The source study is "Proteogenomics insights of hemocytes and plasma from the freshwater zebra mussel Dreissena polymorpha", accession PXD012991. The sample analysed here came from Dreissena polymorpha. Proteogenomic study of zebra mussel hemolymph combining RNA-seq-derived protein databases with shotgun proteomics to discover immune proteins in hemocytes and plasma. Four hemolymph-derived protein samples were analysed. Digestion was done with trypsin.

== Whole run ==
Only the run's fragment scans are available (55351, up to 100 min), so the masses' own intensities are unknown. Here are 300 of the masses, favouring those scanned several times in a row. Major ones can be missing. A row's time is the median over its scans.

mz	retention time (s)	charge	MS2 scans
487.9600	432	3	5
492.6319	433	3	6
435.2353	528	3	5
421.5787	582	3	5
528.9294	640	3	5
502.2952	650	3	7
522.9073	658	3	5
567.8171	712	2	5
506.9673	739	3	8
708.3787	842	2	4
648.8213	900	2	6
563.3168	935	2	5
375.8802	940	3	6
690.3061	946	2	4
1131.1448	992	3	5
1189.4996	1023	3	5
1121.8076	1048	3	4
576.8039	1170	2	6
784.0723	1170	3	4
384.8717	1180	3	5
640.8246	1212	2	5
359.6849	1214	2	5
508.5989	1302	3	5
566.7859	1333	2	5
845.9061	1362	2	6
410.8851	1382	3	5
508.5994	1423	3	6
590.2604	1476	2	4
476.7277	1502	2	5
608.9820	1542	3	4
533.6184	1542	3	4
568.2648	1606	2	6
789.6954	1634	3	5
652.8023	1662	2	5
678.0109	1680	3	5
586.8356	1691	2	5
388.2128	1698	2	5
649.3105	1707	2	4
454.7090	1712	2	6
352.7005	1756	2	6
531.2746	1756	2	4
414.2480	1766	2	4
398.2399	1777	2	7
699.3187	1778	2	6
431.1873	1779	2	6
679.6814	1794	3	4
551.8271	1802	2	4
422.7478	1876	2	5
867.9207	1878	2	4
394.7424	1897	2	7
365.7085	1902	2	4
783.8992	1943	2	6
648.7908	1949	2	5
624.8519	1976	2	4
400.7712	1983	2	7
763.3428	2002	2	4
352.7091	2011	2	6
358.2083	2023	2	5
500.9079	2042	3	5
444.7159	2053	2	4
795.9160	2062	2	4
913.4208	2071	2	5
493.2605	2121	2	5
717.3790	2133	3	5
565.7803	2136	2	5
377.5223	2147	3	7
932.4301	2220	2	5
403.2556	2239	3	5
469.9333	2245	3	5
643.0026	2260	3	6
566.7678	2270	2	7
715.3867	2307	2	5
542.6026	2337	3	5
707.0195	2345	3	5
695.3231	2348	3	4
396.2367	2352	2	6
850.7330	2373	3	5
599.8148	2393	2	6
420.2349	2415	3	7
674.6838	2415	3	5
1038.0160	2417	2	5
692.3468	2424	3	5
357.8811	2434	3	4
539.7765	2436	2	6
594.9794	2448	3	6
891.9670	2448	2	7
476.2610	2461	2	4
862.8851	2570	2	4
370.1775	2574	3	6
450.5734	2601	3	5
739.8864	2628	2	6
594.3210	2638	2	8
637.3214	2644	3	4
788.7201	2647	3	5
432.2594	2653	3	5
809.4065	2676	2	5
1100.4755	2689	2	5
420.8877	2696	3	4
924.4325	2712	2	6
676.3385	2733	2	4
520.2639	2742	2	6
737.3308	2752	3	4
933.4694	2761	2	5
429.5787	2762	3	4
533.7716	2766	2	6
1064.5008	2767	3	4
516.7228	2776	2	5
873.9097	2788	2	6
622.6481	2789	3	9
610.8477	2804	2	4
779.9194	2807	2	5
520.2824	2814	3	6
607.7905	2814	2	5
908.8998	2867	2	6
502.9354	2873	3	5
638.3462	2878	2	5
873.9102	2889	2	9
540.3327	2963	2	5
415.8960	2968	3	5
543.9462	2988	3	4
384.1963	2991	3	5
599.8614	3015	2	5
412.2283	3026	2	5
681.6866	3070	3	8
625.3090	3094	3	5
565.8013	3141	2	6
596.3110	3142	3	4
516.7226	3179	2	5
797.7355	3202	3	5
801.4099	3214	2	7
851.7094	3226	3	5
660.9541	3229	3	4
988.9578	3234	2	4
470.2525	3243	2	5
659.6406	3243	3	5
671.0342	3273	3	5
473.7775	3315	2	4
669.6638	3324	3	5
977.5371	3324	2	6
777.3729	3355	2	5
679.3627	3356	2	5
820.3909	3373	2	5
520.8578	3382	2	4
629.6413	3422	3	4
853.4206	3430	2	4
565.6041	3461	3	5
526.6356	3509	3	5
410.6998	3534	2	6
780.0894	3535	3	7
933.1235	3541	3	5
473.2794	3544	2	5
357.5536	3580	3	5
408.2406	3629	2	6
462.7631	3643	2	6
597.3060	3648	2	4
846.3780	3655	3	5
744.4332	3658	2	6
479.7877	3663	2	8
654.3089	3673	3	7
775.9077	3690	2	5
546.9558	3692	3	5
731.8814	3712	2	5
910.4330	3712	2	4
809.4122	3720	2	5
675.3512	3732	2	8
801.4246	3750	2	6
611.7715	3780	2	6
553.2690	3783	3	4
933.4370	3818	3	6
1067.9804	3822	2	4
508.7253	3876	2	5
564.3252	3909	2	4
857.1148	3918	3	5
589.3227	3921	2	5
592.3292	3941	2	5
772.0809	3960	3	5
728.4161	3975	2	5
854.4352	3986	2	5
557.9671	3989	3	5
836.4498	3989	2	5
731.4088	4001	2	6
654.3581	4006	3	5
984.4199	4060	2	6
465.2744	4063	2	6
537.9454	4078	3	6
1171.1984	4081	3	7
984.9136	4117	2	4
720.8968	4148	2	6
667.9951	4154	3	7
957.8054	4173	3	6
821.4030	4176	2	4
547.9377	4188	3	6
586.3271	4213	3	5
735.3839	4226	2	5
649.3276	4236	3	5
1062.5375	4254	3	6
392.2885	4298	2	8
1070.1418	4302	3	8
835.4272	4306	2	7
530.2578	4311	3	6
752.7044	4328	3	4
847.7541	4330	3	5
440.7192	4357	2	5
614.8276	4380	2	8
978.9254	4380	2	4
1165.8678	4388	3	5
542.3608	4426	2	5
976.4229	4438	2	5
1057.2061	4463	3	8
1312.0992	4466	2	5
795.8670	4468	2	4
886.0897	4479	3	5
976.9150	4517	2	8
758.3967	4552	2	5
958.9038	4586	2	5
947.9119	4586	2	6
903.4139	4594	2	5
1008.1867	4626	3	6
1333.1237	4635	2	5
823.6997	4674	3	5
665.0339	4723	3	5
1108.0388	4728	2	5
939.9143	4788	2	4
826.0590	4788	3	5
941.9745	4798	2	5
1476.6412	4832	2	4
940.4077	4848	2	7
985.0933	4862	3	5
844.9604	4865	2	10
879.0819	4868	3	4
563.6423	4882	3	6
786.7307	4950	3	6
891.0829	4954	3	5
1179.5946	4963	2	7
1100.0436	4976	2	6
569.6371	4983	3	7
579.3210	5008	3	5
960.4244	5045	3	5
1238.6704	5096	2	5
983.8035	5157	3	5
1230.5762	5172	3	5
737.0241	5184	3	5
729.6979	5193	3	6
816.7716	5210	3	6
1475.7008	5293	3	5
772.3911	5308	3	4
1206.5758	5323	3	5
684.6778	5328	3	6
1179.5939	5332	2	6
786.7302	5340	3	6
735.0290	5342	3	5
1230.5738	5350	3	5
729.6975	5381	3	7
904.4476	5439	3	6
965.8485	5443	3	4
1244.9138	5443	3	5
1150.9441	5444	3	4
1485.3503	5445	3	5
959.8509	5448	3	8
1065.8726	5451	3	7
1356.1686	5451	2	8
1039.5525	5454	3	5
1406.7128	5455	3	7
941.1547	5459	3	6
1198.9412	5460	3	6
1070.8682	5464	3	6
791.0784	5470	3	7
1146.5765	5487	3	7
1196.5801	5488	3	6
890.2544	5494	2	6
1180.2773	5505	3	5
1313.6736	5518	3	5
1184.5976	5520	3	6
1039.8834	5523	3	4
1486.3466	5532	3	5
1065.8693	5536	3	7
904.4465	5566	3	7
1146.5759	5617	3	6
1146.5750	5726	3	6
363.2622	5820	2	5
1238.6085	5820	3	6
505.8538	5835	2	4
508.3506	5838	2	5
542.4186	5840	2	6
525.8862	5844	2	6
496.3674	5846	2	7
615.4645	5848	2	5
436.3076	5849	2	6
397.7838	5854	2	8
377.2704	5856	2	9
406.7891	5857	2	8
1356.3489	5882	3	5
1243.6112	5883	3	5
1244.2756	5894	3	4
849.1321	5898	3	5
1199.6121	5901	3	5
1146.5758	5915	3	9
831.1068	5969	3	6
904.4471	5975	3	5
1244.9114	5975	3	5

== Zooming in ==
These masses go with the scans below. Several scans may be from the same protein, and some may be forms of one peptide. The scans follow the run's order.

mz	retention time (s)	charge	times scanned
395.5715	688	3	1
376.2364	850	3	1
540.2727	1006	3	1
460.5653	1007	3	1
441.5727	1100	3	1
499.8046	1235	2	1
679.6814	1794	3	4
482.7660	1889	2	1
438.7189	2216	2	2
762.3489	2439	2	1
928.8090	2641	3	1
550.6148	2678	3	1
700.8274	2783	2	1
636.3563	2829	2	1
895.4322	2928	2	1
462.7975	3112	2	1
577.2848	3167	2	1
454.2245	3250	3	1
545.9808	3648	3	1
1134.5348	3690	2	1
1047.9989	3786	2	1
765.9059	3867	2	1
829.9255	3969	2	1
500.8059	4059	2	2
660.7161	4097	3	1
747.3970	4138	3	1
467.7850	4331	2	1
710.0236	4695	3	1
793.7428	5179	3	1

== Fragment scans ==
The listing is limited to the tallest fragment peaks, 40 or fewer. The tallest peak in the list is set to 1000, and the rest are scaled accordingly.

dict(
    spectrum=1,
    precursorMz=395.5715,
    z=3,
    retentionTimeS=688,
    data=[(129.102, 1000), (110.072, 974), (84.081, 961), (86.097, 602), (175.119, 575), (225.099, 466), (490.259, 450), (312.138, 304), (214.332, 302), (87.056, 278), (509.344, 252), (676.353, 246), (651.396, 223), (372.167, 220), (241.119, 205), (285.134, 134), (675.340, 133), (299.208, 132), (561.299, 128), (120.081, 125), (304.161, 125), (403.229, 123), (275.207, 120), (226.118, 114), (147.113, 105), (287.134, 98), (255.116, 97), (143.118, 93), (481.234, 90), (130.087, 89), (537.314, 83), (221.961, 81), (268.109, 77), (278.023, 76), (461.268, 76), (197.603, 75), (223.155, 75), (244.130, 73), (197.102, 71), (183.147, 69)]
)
Ion assignments: {"129.10": "y1-H2O", "84.08": "immonium K-NH3", "86.10": "immonium L/I", "87.06": "immonium N", "509.34": "b5", "676.35": "y6", "299.21": "b3", "275.21": "y2", "147.11": "y1", "130.09": "y1-NH3", "461.27": "y4"}
Candidate: KAVPLTNADKK (0.98)

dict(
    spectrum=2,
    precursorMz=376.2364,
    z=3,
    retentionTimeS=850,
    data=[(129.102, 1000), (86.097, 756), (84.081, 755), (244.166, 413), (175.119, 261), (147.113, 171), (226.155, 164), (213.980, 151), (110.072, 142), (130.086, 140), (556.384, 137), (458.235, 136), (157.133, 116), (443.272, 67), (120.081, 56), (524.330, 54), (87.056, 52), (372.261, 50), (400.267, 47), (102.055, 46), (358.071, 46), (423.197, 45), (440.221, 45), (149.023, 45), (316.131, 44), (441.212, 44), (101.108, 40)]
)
Ion assignments: {"129.10": "y1-H2O", "86.10": "immonium L/I", "84.08": "immonium K-NH3", "244.17": "y2", "147.11": "y1", "226.16": "y2-H2O", "130.09": "y1-NH3", "556.38": "y5", "458.24": "b4", "87.06": "immonium N", "372.26": "y3", "440.22": "b4-H2O", "441.21": "b4-NH3", "101.11": "a1"}
Candidate: KNQSLALKPK (0.99)

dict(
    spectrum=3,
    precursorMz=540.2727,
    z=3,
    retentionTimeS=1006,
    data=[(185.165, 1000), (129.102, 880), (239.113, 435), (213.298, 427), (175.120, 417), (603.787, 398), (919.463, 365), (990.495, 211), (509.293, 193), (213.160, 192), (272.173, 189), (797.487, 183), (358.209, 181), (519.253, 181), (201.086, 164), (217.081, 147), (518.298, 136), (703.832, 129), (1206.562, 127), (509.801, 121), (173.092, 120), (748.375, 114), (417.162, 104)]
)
Ion assignments: {"185.17": "a2", "175.12": "y1", "603.79": "y11++", "919.46": "y8", "990.50": "y9", "213.16": "b2", "519.25": "y4", "201.09": "internal AE", "217.08": "internal ES", "703.83": "y13++", "1206.56": "y11", "173.09": "internal AE-CO", "417.16": "internal AESE"}
Candidate: LVAESEAGNTKNTER (0.90)

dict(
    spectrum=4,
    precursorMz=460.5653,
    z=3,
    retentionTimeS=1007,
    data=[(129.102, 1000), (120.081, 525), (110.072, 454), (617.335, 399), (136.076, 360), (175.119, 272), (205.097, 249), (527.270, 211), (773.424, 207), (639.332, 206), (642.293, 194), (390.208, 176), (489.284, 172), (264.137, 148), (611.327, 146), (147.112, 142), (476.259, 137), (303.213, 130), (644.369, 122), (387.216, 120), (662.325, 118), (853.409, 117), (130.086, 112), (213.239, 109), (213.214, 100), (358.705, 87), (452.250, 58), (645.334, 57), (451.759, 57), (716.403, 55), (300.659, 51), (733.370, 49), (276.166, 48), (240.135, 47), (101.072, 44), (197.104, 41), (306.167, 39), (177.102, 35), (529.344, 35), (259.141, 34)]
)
Ion assignments: {"110.07": "immonium H", "136.08": "immonium Y", "175.12": "y1", "527.27": "y4", "642.29": "y5", "390.21": "y3", "264.14": "y4++", "476.26": "b4", "853.41": "b7", "276.17": "y2", "197.10": "b2-NH3", "259.14": "y2-NH3"}
Candidate: GRVYYVDHNTR (0.99)

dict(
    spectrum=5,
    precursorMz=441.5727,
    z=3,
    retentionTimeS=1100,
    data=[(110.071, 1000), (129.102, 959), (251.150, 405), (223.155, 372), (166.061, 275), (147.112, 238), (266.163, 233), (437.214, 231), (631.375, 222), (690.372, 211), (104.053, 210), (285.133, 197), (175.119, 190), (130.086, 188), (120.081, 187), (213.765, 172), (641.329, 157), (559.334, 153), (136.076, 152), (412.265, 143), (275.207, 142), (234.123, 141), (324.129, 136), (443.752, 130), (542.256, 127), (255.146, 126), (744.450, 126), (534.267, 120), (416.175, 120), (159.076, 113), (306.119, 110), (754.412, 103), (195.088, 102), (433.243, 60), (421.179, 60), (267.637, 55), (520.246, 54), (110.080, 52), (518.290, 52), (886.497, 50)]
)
Ion assignments: {"110.07": "immonium H", "129.10": "y1-H2O", "251.15": "b2", "223.16": "a2", "147.11": "y1", "266.16": "internal HK", "437.21": "b4", "690.37": "y5", "104.05": "immonium M", "285.13": "internal FH", "130.09": "y1-NH3", "120.08": "immonium F", "559.33": "y4", "412.27": "y3", "275.21": "y2", "324.13": "internal HGE", "443.75": "y7++", "534.27": "b5", "416.18": "internal MFH", "306.12": "internal HGE-H2O", "195.09": "internal HG", "421.18": "internal HGEP", "267.64": "b5++", "886.50": "y7"}
Candidate: IHGEPVMFHKK (0.99)

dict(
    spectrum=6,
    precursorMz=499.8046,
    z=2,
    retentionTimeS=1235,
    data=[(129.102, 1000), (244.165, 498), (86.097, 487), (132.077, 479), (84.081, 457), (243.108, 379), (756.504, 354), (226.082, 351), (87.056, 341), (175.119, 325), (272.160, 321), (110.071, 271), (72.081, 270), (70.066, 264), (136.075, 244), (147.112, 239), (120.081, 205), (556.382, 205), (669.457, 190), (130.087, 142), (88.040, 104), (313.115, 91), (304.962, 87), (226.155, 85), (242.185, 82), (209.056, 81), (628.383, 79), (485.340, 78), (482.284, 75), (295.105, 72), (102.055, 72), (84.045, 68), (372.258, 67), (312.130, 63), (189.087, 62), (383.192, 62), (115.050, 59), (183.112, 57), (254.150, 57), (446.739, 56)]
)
Relative to scan 2, the neutral mass is about 128.09 Da lighter. Shared peaks include that scan's y1, y2, y3 and y5.
Ion assignments: {"129.10": "y1-H2O", "244.17": "y2", "86.10": "immonium L/I", "84.08": "immonium K-NH3", "243.11": "b2", "756.50": "y7", "226.08": "b2-NH3", "87.06": "a1", "272.16": "internal SLA", "70.07": "immonium P", "147.11": "y1", "556.38": "y5", "669.46": "y6", "130.09": "y1-NH3", "313.12": "b3-NH3", "226.16": "y2-H2O", "242.19": "internal LK", "485.34": "y4", "84.05": "immonium Q-NH3", "372.26": "y3", "312.13": "b3-H2O", "254.15": "internal SLA-H2O"}
Candidate: NQSLALKPK (0.99)

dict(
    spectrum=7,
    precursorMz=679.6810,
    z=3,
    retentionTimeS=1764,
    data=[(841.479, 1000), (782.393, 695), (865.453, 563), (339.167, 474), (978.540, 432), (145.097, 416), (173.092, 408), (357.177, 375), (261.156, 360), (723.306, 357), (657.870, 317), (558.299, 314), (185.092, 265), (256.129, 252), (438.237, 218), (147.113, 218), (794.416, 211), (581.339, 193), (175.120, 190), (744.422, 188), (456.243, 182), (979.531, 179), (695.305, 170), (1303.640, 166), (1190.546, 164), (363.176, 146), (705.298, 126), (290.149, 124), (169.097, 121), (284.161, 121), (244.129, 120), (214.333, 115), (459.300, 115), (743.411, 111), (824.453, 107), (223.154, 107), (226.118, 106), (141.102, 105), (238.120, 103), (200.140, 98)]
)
Ion assignments: {"841.48": "y8", "782.39": "y15++", "978.54": "y9", "145.10": "a2", "173.09": "b2", "357.18": "b4-H2O", "261.16": "y2", "256.13": "b3-H2O", "147.11": "y1", "744.42": "y7", "456.24": "b5-H2O", "169.10": "internal PA", "244.13": "y2-NH3", "824.45": "y8-NH3", "141.10": "internal PA-CO"}
Candidate: TATTVPASENSHPPTTAINK (0.90)

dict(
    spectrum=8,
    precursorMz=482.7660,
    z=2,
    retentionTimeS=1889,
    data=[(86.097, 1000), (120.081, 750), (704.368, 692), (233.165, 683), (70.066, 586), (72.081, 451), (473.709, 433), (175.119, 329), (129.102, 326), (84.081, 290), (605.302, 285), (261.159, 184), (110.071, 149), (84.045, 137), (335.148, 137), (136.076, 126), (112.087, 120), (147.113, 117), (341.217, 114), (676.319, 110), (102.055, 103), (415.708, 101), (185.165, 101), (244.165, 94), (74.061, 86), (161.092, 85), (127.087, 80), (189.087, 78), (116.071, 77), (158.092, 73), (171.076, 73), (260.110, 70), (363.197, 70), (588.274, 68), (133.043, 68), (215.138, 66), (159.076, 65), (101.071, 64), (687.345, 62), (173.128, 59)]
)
Ion assignments: {"86.10": "immonium L/I", "120.08": "immonium F", "704.37": "y6", "233.17": "a2", "72.08": "immonium V", "175.12": "y1", "605.30": "y5", "261.16": "b2", "84.05": "immonium Q-NH3", "112.09": "immonium R-NH3", "74.06": "immonium T", "161.09": "internal TS-CO", "189.09": "internal TS", "158.09": "y1-NH3", "171.08": "internal TS-H2O", "363.20": "y3", "588.27": "y5-NH3", "101.07": "immonium Q", "687.35": "y6-NH3"}
Candidate: FIVNQTSR (0.95)

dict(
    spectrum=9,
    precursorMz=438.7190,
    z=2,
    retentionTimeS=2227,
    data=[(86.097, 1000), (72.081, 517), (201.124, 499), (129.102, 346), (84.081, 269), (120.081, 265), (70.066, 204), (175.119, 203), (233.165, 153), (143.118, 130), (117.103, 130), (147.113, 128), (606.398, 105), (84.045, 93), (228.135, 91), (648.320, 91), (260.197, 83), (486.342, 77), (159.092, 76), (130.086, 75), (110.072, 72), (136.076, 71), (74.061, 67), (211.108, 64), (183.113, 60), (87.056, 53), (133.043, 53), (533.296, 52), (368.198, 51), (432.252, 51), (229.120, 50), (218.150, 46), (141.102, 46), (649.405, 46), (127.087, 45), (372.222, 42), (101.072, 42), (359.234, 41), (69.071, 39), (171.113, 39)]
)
Ion assignments: {"86.10": "immonium L/I", "201.12": "a2", "129.10": "y1-H2O", "84.08": "immonium K-NH3", "147.11": "y1", "648.32": "y6", "260.20": "y2", "130.09": "y1-NH3", "74.06": "immonium T", "211.11": "b2-H2O", "533.30": "y5", "432.25": "y4", "229.12": "b2"}
Candidate: DLDTGDLK (0.70) or DLDEGSLK (0.15) or another sequence or form (0.15)
The evidence is split between these peptides.

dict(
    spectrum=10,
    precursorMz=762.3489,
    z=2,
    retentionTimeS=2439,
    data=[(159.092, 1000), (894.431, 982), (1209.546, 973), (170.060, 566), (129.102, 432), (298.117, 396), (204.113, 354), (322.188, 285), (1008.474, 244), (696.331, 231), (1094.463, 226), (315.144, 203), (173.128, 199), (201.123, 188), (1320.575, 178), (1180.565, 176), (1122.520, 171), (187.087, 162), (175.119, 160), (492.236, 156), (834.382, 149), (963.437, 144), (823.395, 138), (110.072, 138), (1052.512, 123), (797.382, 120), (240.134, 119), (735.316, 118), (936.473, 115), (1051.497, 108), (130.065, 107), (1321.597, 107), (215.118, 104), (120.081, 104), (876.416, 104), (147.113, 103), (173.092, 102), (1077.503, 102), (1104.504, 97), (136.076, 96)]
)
Ion assignments: {"159.09": "immonium W", "894.43": "y8", "1209.55": "y11", "298.12": "b2-NH3", "1008.47": "y9", "696.33": "y6", "315.14": "b2", "1320.58": "y12-NH3", "1122.52": "y10", "492.24": "y4", "797.38": "y7", "120.08": "immonium F", "876.42": "y8-H2O", "1104.50": "y10-H2O"}
Candidate: WQSNNPTGFRTES (0.99)

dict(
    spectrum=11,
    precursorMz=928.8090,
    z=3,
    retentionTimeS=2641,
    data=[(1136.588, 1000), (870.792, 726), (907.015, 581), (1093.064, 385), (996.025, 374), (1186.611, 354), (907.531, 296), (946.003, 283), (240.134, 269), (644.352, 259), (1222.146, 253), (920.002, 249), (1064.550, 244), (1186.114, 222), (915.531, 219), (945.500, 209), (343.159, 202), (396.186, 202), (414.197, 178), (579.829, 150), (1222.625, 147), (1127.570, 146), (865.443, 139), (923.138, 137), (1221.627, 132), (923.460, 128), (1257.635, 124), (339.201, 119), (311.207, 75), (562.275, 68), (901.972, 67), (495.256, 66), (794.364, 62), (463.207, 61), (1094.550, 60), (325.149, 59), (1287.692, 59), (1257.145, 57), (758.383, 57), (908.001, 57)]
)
Ion assignments: {"1136.59": "y21++", "1093.06": "y20++", "996.03": "y18++", "1186.61": "y22++ 13C", "946.00": "y17++ 13C", "240.13": "internal PAA", "644.35": "y11++", "1064.55": "y19++", "1186.11": "y22++", "915.53": "y8", "945.50": "y17++", "343.16": "b4", "396.19": "b5-H2O", "414.20": "b5", "579.83": "y10++", "1127.57": "y21-H2O++", "923.14": "precursor-NH3+++", "1221.63": "y23++", "1257.64": "y24++ 13C", "339.20": "internal PAAV", "901.97": "y16++", "495.26": "b6-H2O", "794.36": "b9", "325.15": "b4-H2O", "1287.69": "y11", "1257.15": "y24++"}
Candidate: SSPAAVSGHTSSLTVDESRPSTTIQIR (0.90)

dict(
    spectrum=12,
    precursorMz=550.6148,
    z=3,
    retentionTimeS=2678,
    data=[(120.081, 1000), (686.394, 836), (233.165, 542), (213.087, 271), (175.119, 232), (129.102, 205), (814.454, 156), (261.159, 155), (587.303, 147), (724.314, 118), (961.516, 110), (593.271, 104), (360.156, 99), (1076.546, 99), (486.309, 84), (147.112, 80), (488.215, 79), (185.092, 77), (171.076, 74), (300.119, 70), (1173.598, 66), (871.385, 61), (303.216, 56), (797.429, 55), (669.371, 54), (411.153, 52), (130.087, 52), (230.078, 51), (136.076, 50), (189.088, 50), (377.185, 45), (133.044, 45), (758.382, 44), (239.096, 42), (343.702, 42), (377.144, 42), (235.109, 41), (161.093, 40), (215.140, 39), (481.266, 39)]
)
Ion assignments: {"120.08": "immonium F", "686.39": "y6", "233.17": "a2", "213.09": "internal PD", "175.12": "y1", "814.45": "y7", "261.16": "b2", "587.30": "y10++", "961.52": "y8", "360.16": "internal PDF", "1076.55": "y9", "488.22": "internal PDFQ", "185.09": "internal SP", "300.12": "internal SPD", "1173.60": "y10", "303.22": "y2", "797.43": "y7-NH3", "669.37": "y6-NH3", "343.70": "y6++", "481.27": "y8++"}
Candidate: FLESPDFQPNTAKR (0.99)

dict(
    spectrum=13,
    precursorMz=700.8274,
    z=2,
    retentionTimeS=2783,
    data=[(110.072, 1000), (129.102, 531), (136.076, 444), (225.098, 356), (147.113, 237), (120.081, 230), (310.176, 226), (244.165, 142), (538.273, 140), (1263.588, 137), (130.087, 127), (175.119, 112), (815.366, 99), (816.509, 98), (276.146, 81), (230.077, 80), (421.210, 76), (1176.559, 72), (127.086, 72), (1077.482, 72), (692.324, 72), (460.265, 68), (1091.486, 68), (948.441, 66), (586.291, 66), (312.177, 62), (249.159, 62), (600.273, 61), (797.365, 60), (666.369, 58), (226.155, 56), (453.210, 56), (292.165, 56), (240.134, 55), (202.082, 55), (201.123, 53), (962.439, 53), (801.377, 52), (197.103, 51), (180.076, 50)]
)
Ion assignments: {"110.07": "immonium H", "129.10": "y1-H2O", "136.08": "immonium Y", "225.10": "b2", "147.11": "y1", "120.08": "immonium F", "310.18": "y2", "1263.59": "y10", "130.09": "y1-NH3", "815.37": "b7", "421.21": "y3-H2O", "1176.56": "y9", "1077.48": "y8", "692.32": "precursor-NH3++", "1091.49": "b9", "948.44": "y7", "586.29": "y4", "600.27": "b5", "797.37": "b7-H2O", "453.21": "b4", "292.17": "y2-H2O", "962.44": "b8", "801.38": "y6", "197.10": "a2"}
Candidate: HSVEFTNFEYK (0.99)

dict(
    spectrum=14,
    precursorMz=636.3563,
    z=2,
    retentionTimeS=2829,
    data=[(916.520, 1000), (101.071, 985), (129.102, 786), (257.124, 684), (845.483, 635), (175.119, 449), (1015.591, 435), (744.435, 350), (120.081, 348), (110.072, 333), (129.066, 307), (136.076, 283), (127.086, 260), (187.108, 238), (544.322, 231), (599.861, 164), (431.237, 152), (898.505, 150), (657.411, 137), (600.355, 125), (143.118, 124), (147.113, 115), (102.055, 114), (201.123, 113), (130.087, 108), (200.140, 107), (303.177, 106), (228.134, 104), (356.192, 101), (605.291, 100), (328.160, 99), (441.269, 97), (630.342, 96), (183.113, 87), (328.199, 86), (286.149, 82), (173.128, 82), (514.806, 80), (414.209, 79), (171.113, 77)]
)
Ion assignments: {"916.52": "y8", "101.07": "a2", "257.12": "b3", "845.48": "y7", "175.12": "y1", "1015.59": "y9", "744.44": "y6", "129.07": "b2", "544.32": "y4", "431.24": "y3", "898.51": "y8-H2O", "657.41": "y5", "143.12": "internal VA-CO", "201.12": "internal SL", "200.14": "internal QV-CO", "303.18": "y2", "228.13": "internal QV", "356.19": "b4", "183.11": "internal SL-H2O", "328.20": "a4", "286.15": "y2-NH3", "173.13": "internal SL-CO", "414.21": "y3-NH3", "171.11": "internal VA"}
Candidate: GAQVATSLLQQR (0.99)

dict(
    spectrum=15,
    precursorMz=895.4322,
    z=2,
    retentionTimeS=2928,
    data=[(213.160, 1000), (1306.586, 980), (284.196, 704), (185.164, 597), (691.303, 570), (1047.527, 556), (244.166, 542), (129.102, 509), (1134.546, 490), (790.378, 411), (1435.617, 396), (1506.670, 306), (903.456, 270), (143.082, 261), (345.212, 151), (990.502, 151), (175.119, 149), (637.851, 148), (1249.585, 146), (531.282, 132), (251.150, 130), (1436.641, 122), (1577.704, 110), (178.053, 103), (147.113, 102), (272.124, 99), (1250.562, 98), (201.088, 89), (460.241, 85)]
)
Ion assignments: {"213.16": "b2", "1306.59": "y13", "284.20": "b3", "185.16": "a2", "691.30": "y6", "1047.53": "y10", "244.17": "y2", "129.10": "y1-H2O", "1134.55": "y11", "790.38": "y7", "1435.62": "y14", "1506.67": "y15", "903.46": "y8", "143.08": "internal AA", "345.21": "y3", "990.50": "y9", "1249.59": "y12", "531.28": "y5", "1577.70": "y16", "147.11": "y1", "272.12": "internal AAE", "201.09": "internal AE", "460.24": "y4"}
Candidate: VLAAEGDSGSLVC[Carbamidomethyl]ADTPK (0.99)

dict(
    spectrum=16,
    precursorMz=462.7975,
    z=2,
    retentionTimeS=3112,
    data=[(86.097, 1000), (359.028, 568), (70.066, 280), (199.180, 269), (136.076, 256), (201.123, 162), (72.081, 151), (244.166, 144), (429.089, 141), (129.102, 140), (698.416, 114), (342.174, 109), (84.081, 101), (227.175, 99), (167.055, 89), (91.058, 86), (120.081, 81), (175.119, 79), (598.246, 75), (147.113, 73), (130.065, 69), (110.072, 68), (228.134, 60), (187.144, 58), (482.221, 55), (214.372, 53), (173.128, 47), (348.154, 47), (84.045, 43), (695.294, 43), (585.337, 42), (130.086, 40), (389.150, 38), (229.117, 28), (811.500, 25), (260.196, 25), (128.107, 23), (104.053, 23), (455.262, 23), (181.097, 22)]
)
Ion assignments: {"86.10": "immonium L/I", "70.07": "immonium P", "199.18": "a2", "244.17": "y2", "129.10": "y1-H2O", "698.42": "y6", "342.17": "internal LNN", "84.08": "immonium K-NH3", "227.18": "b2", "147.11": "y1", "228.13": "internal LN", "585.34": "y5", "130.09": "y1-NH3", "811.50": "y7", "455.26": "internal LLNN"}
Candidate: ILLNNLPK (0.99)

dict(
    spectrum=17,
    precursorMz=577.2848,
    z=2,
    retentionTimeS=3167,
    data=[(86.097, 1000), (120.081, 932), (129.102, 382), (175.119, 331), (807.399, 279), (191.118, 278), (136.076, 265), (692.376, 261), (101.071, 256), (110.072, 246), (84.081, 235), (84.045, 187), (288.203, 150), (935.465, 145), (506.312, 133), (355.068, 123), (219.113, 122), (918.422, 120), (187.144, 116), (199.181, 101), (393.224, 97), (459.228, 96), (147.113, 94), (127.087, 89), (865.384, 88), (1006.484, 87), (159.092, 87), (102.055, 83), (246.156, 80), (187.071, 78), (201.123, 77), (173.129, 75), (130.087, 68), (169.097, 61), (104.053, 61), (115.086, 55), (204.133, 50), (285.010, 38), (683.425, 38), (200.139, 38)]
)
Ion assignments: {"86.10": "immonium L/I", "120.08": "immonium F", "175.12": "y1", "807.40": "y7", "191.12": "a2", "692.38": "y6", "101.07": "immonium Q", "84.05": "immonium E-H2O", "935.47": "y8", "506.31": "y4", "219.11": "b2", "918.42": "y8-NH3", "393.22": "y3", "459.23": "y8-H2O++", "1006.48": "y9", "102.06": "immonium E", "246.16": "y2", "187.07": "internal GE"}
Candidate: FAQDGELFAR (0.99)

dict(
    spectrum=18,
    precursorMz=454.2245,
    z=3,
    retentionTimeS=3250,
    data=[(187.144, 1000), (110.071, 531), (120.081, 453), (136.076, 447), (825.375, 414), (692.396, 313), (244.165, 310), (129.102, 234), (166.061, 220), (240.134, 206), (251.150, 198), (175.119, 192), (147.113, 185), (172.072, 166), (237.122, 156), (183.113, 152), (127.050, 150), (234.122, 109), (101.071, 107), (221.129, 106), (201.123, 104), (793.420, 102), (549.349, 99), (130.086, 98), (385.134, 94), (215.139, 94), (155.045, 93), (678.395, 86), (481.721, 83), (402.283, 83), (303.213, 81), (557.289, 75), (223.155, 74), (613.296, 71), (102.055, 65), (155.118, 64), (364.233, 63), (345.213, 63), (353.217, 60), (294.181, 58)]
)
Ion assignments: {"110.07": "immonium H", "120.08": "immonium F", "825.38": "y7", "129.10": "y1-H2O", "147.11": "y1", "172.07": "b2", "221.13": "y3++", "130.09": "y1-NH3", "385.13": "internal PDGD", "155.05": "b2-NH3", "481.72": "y8++", "613.30": "y5", "364.23": "internal IIH", "294.18": "y2"}
Candidate: GNIIHPDGDFFK with an M+1 precursor (0.80) or GN[Deamidated]IIHPDGDFFK (0.05)
A deamidated peptide is hard to tell from a heavier isotope of the unmodified one.

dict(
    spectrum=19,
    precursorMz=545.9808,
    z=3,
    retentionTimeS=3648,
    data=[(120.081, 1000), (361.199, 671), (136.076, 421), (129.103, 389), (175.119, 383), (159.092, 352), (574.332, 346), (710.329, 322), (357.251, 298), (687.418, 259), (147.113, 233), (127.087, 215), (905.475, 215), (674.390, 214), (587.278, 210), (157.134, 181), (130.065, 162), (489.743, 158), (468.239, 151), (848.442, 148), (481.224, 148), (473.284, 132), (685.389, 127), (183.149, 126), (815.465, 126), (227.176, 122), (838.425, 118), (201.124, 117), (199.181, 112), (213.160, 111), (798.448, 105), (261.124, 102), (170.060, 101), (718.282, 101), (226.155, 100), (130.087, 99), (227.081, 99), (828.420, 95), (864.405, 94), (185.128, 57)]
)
Ion assignments: {"120.08": "immonium F", "136.08": "immonium Y", "175.12": "y1", "574.33": "y5", "687.42": "y6", "674.39": "b6", "473.28": "y4", "798.45": "y7-NH3"}
Candidate: KTLAPYFQLTQAVR (0.90)

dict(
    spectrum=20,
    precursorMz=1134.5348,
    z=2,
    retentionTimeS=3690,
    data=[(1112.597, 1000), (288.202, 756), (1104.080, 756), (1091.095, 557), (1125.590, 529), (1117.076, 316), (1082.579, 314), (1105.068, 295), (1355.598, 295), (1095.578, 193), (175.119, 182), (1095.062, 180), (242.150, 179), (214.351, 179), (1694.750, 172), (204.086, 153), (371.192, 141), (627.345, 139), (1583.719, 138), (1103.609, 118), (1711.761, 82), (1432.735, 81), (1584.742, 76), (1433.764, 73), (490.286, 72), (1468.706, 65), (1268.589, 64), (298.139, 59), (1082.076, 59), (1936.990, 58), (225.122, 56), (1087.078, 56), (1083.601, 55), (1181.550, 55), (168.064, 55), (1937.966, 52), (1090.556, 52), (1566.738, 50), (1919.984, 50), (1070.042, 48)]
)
Ion assignments: {"1355.60": "y11", "242.15": "b2", "1694.75": "y14-NH3", "371.19": "b3", "627.35": "y5", "1583.72": "y13", "1711.76": "y14", "490.29": "y4", "1468.71": "y12", "1268.59": "y10", "225.12": "b2-NH3", "1181.55": "y9"}
Candidate: LQESVQDLSSFDEYHTEIK (0.99)

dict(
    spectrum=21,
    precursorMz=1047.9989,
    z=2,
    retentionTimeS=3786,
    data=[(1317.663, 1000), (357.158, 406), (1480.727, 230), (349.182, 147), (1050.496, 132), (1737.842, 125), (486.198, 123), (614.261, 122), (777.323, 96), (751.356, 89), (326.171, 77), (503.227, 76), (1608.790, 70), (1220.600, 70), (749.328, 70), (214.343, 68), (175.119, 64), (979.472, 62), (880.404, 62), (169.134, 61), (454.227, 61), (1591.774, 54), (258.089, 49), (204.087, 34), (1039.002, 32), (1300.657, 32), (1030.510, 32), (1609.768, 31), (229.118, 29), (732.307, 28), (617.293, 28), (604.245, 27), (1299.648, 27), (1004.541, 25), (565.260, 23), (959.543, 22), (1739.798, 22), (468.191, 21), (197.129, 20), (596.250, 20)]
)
Ion assignments: {"1317.66": "y13", "357.16": "b3", "1480.73": "y14", "349.18": "y3", "1050.50": "y10", "1737.84": "y16", "486.20": "b4", "614.26": "b5", "777.32": "b6", "751.36": "y7", "326.17": "internal PVE", "1608.79": "y15", "1220.60": "y12", "749.33": "a6", "175.12": "y1", "979.47": "y9", "880.40": "y8", "169.13": "internal PV-CO", "454.23": "internal PVEQ", "1591.77": "y15-NH3", "258.09": "b2", "1300.66": "y13-NH3", "229.12": "internal VE", "617.29": "internal PVEQY", "1299.65": "y13-H2O", "565.26": "y5", "468.19": "b4-H2O", "197.13": "internal PV", "596.25": "b5-H2O"}
Candidate: C[Carbamidomethyl]PVEQYPGIAVESVTDSSR with an M+1 precursor (0.99)

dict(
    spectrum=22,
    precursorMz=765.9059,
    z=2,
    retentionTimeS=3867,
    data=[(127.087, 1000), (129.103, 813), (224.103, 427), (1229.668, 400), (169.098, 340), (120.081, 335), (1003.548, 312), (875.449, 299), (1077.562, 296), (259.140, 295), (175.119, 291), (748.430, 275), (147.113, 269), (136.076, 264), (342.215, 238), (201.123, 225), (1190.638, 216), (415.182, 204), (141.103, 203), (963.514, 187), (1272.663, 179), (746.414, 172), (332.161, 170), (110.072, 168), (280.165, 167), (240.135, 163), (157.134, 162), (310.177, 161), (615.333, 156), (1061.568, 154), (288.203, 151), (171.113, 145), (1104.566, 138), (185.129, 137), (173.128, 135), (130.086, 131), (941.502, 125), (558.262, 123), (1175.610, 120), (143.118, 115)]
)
Ion assignments: {"1003.55": "y8", "875.45": "y7", "175.12": "y1", "415.18": "b4", "746.41": "y6", "157.13": "a2", "288.20": "y2", "185.13": "b2"}
Candidate: ALDDIKESIEELR (0.99)

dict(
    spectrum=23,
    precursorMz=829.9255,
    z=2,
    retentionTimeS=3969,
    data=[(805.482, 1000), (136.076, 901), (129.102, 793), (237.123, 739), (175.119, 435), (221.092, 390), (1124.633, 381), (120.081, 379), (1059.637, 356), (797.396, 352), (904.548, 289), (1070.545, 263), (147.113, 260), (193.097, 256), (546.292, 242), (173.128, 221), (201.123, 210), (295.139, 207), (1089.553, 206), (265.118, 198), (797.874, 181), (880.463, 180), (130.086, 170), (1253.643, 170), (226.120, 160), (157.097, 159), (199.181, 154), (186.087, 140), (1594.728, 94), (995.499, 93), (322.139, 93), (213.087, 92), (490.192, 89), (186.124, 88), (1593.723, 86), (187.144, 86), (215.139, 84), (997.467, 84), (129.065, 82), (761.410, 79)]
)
Ion assignments: {"805.48": "y7", "136.08": "immonium Y", "129.10": "y1-H2O", "221.09": "b2", "1124.63": "y10", "904.55": "y8", "147.11": "y1", "193.10": "a2", "546.29": "internal PATYL", "130.09": "y1-NH3"}
Candidate: YGGQEGYVPATYLIK (0.90)

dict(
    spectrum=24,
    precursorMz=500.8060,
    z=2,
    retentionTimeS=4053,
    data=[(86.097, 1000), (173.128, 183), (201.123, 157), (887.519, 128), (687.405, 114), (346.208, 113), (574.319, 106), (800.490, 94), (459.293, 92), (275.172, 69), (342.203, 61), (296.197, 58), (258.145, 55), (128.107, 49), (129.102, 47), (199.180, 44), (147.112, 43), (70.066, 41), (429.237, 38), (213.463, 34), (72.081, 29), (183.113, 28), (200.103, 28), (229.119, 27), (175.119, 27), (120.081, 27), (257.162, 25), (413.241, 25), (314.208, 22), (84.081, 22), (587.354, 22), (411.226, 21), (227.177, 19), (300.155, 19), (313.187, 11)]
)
Ion assignments: {"86.10": "immonium L/I", "173.13": "a2", "201.12": "b2", "887.52": "y8", "687.41": "y6", "346.21": "y3", "574.32": "y5", "800.49": "y7", "459.29": "y4", "275.17": "y2", "342.20": "internal LLD", "296.20": "b3-H2O", "258.15": "y2-NH3", "129.10": "y1-H2O", "199.18": "internal LL-CO", "147.11": "y1", "429.24": "internal SLLD", "183.11": "b2-H2O", "200.10": "internal AQ", "229.12": "internal LD", "257.16": "y2-H2O", "413.24": "internal LDIA", "314.21": "b3", "84.08": "immonium K-NH3", "227.18": "internal LL", "300.16": "internal DIA", "313.19": "internal IAQ"}
Candidate: ISLLDIAQK (0.99)

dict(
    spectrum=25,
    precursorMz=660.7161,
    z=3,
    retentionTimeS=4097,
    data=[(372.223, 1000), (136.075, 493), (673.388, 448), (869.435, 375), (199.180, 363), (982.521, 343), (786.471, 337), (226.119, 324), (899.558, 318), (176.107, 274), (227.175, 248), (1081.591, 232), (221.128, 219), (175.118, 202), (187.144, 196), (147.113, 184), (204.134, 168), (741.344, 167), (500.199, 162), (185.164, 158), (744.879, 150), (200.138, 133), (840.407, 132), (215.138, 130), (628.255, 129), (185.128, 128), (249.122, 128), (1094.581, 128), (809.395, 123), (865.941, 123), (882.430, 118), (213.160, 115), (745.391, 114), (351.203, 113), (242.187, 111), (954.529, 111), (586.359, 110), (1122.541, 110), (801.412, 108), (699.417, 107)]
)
Ion assignments: {"372.22": "y3", "673.39": "y6", "869.44": "b8", "199.18": "internal II-CO", "982.52": "b9", "786.47": "y7", "226.12": "internal PQ", "899.56": "y8", "227.18": "internal II", "1081.59": "b10", "187.14": "internal TL-CO", "147.11": "y1", "500.20": "internal PTDAD", "185.16": "internal LV-CO", "215.14": "internal TL", "628.26": "internal PTDADQ", "213.16": "internal LV", "242.19": "b2", "954.53": "a9", "586.36": "y5"}
Candidate: KIPTDADQLVIISTLPQK (0.99)

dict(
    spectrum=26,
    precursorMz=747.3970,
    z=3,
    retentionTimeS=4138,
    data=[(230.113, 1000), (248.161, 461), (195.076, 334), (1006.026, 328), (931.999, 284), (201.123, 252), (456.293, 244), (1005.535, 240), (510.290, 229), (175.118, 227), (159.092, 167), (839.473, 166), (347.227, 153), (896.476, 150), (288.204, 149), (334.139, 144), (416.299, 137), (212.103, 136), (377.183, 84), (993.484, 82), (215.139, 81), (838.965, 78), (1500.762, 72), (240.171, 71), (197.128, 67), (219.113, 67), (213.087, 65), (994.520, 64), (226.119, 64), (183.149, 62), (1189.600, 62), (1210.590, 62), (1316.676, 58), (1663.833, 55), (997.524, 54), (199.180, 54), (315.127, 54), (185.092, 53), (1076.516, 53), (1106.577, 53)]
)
Ion assignments: {"230.11": "b2", "248.16": "y2", "932.00": "y16++", "201.12": "internal VT", "1005.54": "y17++", "510.29": "y4", "839.47": "y14++ 13C", "347.23": "y3", "896.48": "y15++", "334.14": "internal FAD", "212.10": "b2-H2O", "377.18": "b3", "215.14": "internal LT", "838.97": "y14++", "197.13": "internal LT-H2O", "219.11": "internal FA", "213.09": "b2-NH3"}
Candidate: TQFADLTENERLPTIYVTK with an M+1 precursor (0.90)

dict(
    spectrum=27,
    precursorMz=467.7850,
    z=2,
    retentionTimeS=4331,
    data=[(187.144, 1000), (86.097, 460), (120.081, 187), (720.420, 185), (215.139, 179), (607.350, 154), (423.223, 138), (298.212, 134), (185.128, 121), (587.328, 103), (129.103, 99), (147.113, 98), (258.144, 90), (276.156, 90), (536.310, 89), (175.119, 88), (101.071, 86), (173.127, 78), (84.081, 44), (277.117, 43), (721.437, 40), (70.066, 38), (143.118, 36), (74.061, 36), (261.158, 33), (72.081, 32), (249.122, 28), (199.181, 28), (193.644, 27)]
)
Ion assignments: {"187.14": "a2", "86.10": "immonium L/I", "120.08": "immonium F", "720.42": "y6", "215.14": "b2", "607.35": "y5", "423.22": "y3", "298.21": "internal LIA", "185.13": "internal IA", "129.10": "y1-H2O", "147.11": "y1", "258.14": "y2-H2O", "276.16": "y2", "536.31": "y4", "84.08": "immonium K-NH3", "277.12": "internal FE", "74.06": "a1", "261.16": "internal LF", "249.12": "internal FE-CO"}
Candidate: TLIALFEK (0.99)

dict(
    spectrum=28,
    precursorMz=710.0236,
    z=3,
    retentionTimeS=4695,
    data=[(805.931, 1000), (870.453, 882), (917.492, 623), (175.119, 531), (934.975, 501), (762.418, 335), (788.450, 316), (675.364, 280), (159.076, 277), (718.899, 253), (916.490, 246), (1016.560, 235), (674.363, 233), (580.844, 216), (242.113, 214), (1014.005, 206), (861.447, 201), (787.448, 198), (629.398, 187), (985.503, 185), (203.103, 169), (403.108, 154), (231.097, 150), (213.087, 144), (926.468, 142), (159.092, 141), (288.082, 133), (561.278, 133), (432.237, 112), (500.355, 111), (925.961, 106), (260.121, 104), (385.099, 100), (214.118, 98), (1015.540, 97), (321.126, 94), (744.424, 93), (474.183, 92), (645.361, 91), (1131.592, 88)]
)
Ion assignments: {"805.93": "y13++", "870.45": "y14++", "175.12": "y1", "934.98": "y15++", "762.42": "y12++", "159.08": "b2", "718.90": "y11++", "580.84": "y9++", "242.11": "b3-H2O", "1014.01": "y17++", "861.45": "y14-H2O++", "629.40": "y5", "985.50": "y16++", "203.10": "internal TE-CO", "231.10": "internal TE", "213.09": "internal TE-H2O", "926.47": "y15-NH3++", "500.36": "y4", "925.96": "y15-H2O++", "260.12": "b3", "744.42": "y6", "645.36": "y10++"}
Candidate: TGTEESSFEFLRDELLVR (0.99)

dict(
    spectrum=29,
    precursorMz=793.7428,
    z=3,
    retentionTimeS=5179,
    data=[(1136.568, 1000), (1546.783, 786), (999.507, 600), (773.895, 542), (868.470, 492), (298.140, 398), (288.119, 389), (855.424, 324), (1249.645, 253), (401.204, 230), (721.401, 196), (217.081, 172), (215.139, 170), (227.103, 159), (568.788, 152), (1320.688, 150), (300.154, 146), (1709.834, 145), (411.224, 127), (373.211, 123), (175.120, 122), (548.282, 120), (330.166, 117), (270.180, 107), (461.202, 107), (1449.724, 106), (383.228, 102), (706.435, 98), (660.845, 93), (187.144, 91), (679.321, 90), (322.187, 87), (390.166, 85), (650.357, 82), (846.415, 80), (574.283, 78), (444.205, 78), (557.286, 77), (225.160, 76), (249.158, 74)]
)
Ion assignments: {"1136.57": "y9", "1546.78": "y13", "999.51": "y8", "773.90": "y13++", "868.47": "y7", "298.14": "internal PEA", "288.12": "internal TDA", "855.42": "y14++", "1249.65": "y10", "401.20": "internal ITDA", "721.40": "y6", "217.08": "internal TD", "215.14": "internal IT", "227.10": "internal PE", "568.79": "y9++", "1320.69": "y11", "300.15": "internal DAI", "1709.83": "y14", "411.22": "internal PEAI", "175.12": "y1", "548.28": "internal PEAIH", "330.17": "internal ITD", "270.18": "b3", "461.20": "internal YPEA", "1449.72": "y12", "660.85": "y11++", "187.14": "internal IT-CO", "679.32": "internal PEAIHM", "322.19": "y2", "390.17": "internal YPE", "650.36": "y5", "846.42": "y14-H2O++", "557.29": "b6"}
Candidate: GVITDAIYPEAIHMFATNLFR (0.99)

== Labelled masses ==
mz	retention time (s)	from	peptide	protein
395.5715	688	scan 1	KAVPLTNADKK	E3 ubiquitin-protein ligase (A0A9D4E927)
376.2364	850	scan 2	KNQSLALKPK	ADP-ribosylhydrolase ARH1 (A0A9D4LF00)
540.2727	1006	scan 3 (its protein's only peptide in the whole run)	LVAESEAGNTKNTER	ATP-binding cassette sub-family F member 1 (A0A9D4FCQ6) (rests on one peptide)
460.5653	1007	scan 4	GRVYYVDHNTR	E3 ubiquitin-protein ligase (A0A9D4E927)
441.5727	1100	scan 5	IHGEPVMFHKK	Uncharacterized protein (A0A9D4S2E2)
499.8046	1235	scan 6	NQSLALKPK	ADP-ribosylhydrolase ARH1 (A0A9D4LF00)
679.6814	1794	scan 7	TATTVPASENSHPPTTAINK	Serine/threonine protein phosphatase 2A regulatory subunit (A0A9D4L8K3)
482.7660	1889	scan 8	FIVNQTSR	ATPase V1 complex subunit H C-terminal domain-containing protein (A0A9D4I3D5)
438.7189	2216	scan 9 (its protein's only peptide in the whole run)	DLDTGDLK (uncertain)	Endonuclease/exonuclease/phosphatase family domain-containing protein 1 (A0A9D4DZF6), if the peptide is right (rests on one peptide)
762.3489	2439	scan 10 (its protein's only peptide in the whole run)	WQSNNPTGFRTES	UDP-glucose 4-epimerase (A0A9D3Y9L2) (rests on one peptide)
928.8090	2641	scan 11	SSPAAVSGHTSSLTVDESRPSTTIQIR	Uncharacterized protein (A0A9D4S2E2)
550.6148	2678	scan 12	FLESPDFQPNTAKR	Serine/threonine protein phosphatase 2A regulatory subunit (A0A9D4L8K3)
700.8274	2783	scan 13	HSVEFTNFEYK	Uncharacterized protein (A0A9D4J6Q1)
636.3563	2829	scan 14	GAQVATSLLQQR	ATPase V1 complex subunit H C-terminal domain-containing protein (A0A9D4I3D5)
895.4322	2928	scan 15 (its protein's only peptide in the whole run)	VLAAEGDSGSLVC[Carbamidomethyl]ADTPK	Uncharacterized protein (A0A9D3Z3W9) (rests on one peptide)
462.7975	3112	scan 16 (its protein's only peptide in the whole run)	ILLNNLPK	Vps53 N-terminal domain-containing protein (A0A9D4S2W5) (rests on one peptide)
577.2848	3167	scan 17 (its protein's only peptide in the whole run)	FAQDGELFAR	Uncharacterized protein (A0A9D4M5L5) (rests on one peptide)
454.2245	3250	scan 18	GNIIHPDGDFFK with an M+1 precursor (uncertain)	NADH dehydrogenase [ubiquinone] iron-sulfur protein 5 (A0A9D4R0R0)
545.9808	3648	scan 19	KTLAPYFQLTQAVR	26S proteasome regulatory subunit RPN3 (A0A9D4BQ80)
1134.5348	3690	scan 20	LQESVQDLSSFDEYHTEIK	ATPase V1 complex subunit H C-terminal domain-containing protein (A0A9D4I3D5)
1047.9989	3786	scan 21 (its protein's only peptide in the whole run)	C[Carbamidomethyl]PVEQYPGIAVESVTDSSR with an M+1 precursor	NECAP PHear domain-containing protein (A0A9D4GJ14) (rests on one peptide)
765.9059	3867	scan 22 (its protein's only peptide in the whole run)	ALDDIKESIEELR	Exonuclease domain-containing protein (A0A9D4QQ55) (rests on one peptide)
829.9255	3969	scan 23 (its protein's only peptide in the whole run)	YGGQEGYVPATYLIK	SH3 and PX domain-containing protein 2A (A0A9D3YVC5) (rests on one peptide)
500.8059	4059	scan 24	ISLLDIAQK	26S proteasome regulatory subunit RPN3 (A0A9D4BQ80)
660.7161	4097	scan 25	KIPTDADQLVIISTLPQK	ADP-ribosylhydrolase ARH1 (A0A9D4LF00)
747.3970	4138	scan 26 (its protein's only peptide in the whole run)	TQFADLTENERLPTIYVTK with an M+1 precursor	Uncharacterized protein (A0A9D3Z3W9) (rests on one peptide)
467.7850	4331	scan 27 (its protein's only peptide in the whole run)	TLIALFEK	Poly A polymerase head domain-containing protein (A0A9D4R8P0) (rests on one peptide)
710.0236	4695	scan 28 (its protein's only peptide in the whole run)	TGTEESSFEFLRDELLVR	Protein-serine/threonine kinase (A0A9D4BE63) (rests on one peptide)
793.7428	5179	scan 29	GVITDAIYPEAIHMFATNLFR	Serine/threonine protein phosphatase 2A regulatory subunit (A0A9D4L8K3)

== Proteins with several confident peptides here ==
- Scans 1 and 4: 2 peptides of E3 ubiquitin-protein ligase (DPMN_175951, A0A9D4E927). These scans cover residues 118-128 and 283-293 of its 818 residues.
- Scans 2, 6 and 25: 3 peptides of ADP-ribosylhydrolase ARH1 (DPMN_099108, A0A9D4LF00). These scans cover residues 363-372 and 404-421 of its 538 residues.
- Scans 5 and 11: 2 peptides of Uncharacterized protein (DPMN_011343, A0A9D4S2E2). These scans cover residues 208-218 and 313-339 of its 408 residues.
- Scans 7, 12 and 29: 3 peptides of Serine/threonine protein phosphatase 2A regulatory subunit (DPMN_096078, A0A9D4L8K3). These scans cover residues 37-56, 145-165 and 204-217 of its 591 residues.
- Scans 8, 14 and 20: 3 peptides of ATPase V1 complex subunit H C-terminal domain-containing protein (DPMN_183171, A0A9D4I3D5). These scans cover residues 79-90, 205-212 and 395-413 of its 540 residues.
- Scans 15 and 26: 2 peptides of Uncharacterized protein (DPMN_071068, A0A9D3Z3W9). These scans cover residues 92-110 and 539-556 of its 653 residues.
- Scans 19 and 24: 2 peptides of 26S proteasome regulatory subunit RPN3 (DPMN_078434, A0A9D4BQ80). These scans cover residues 348-361 and 410-418 of its 527 residues.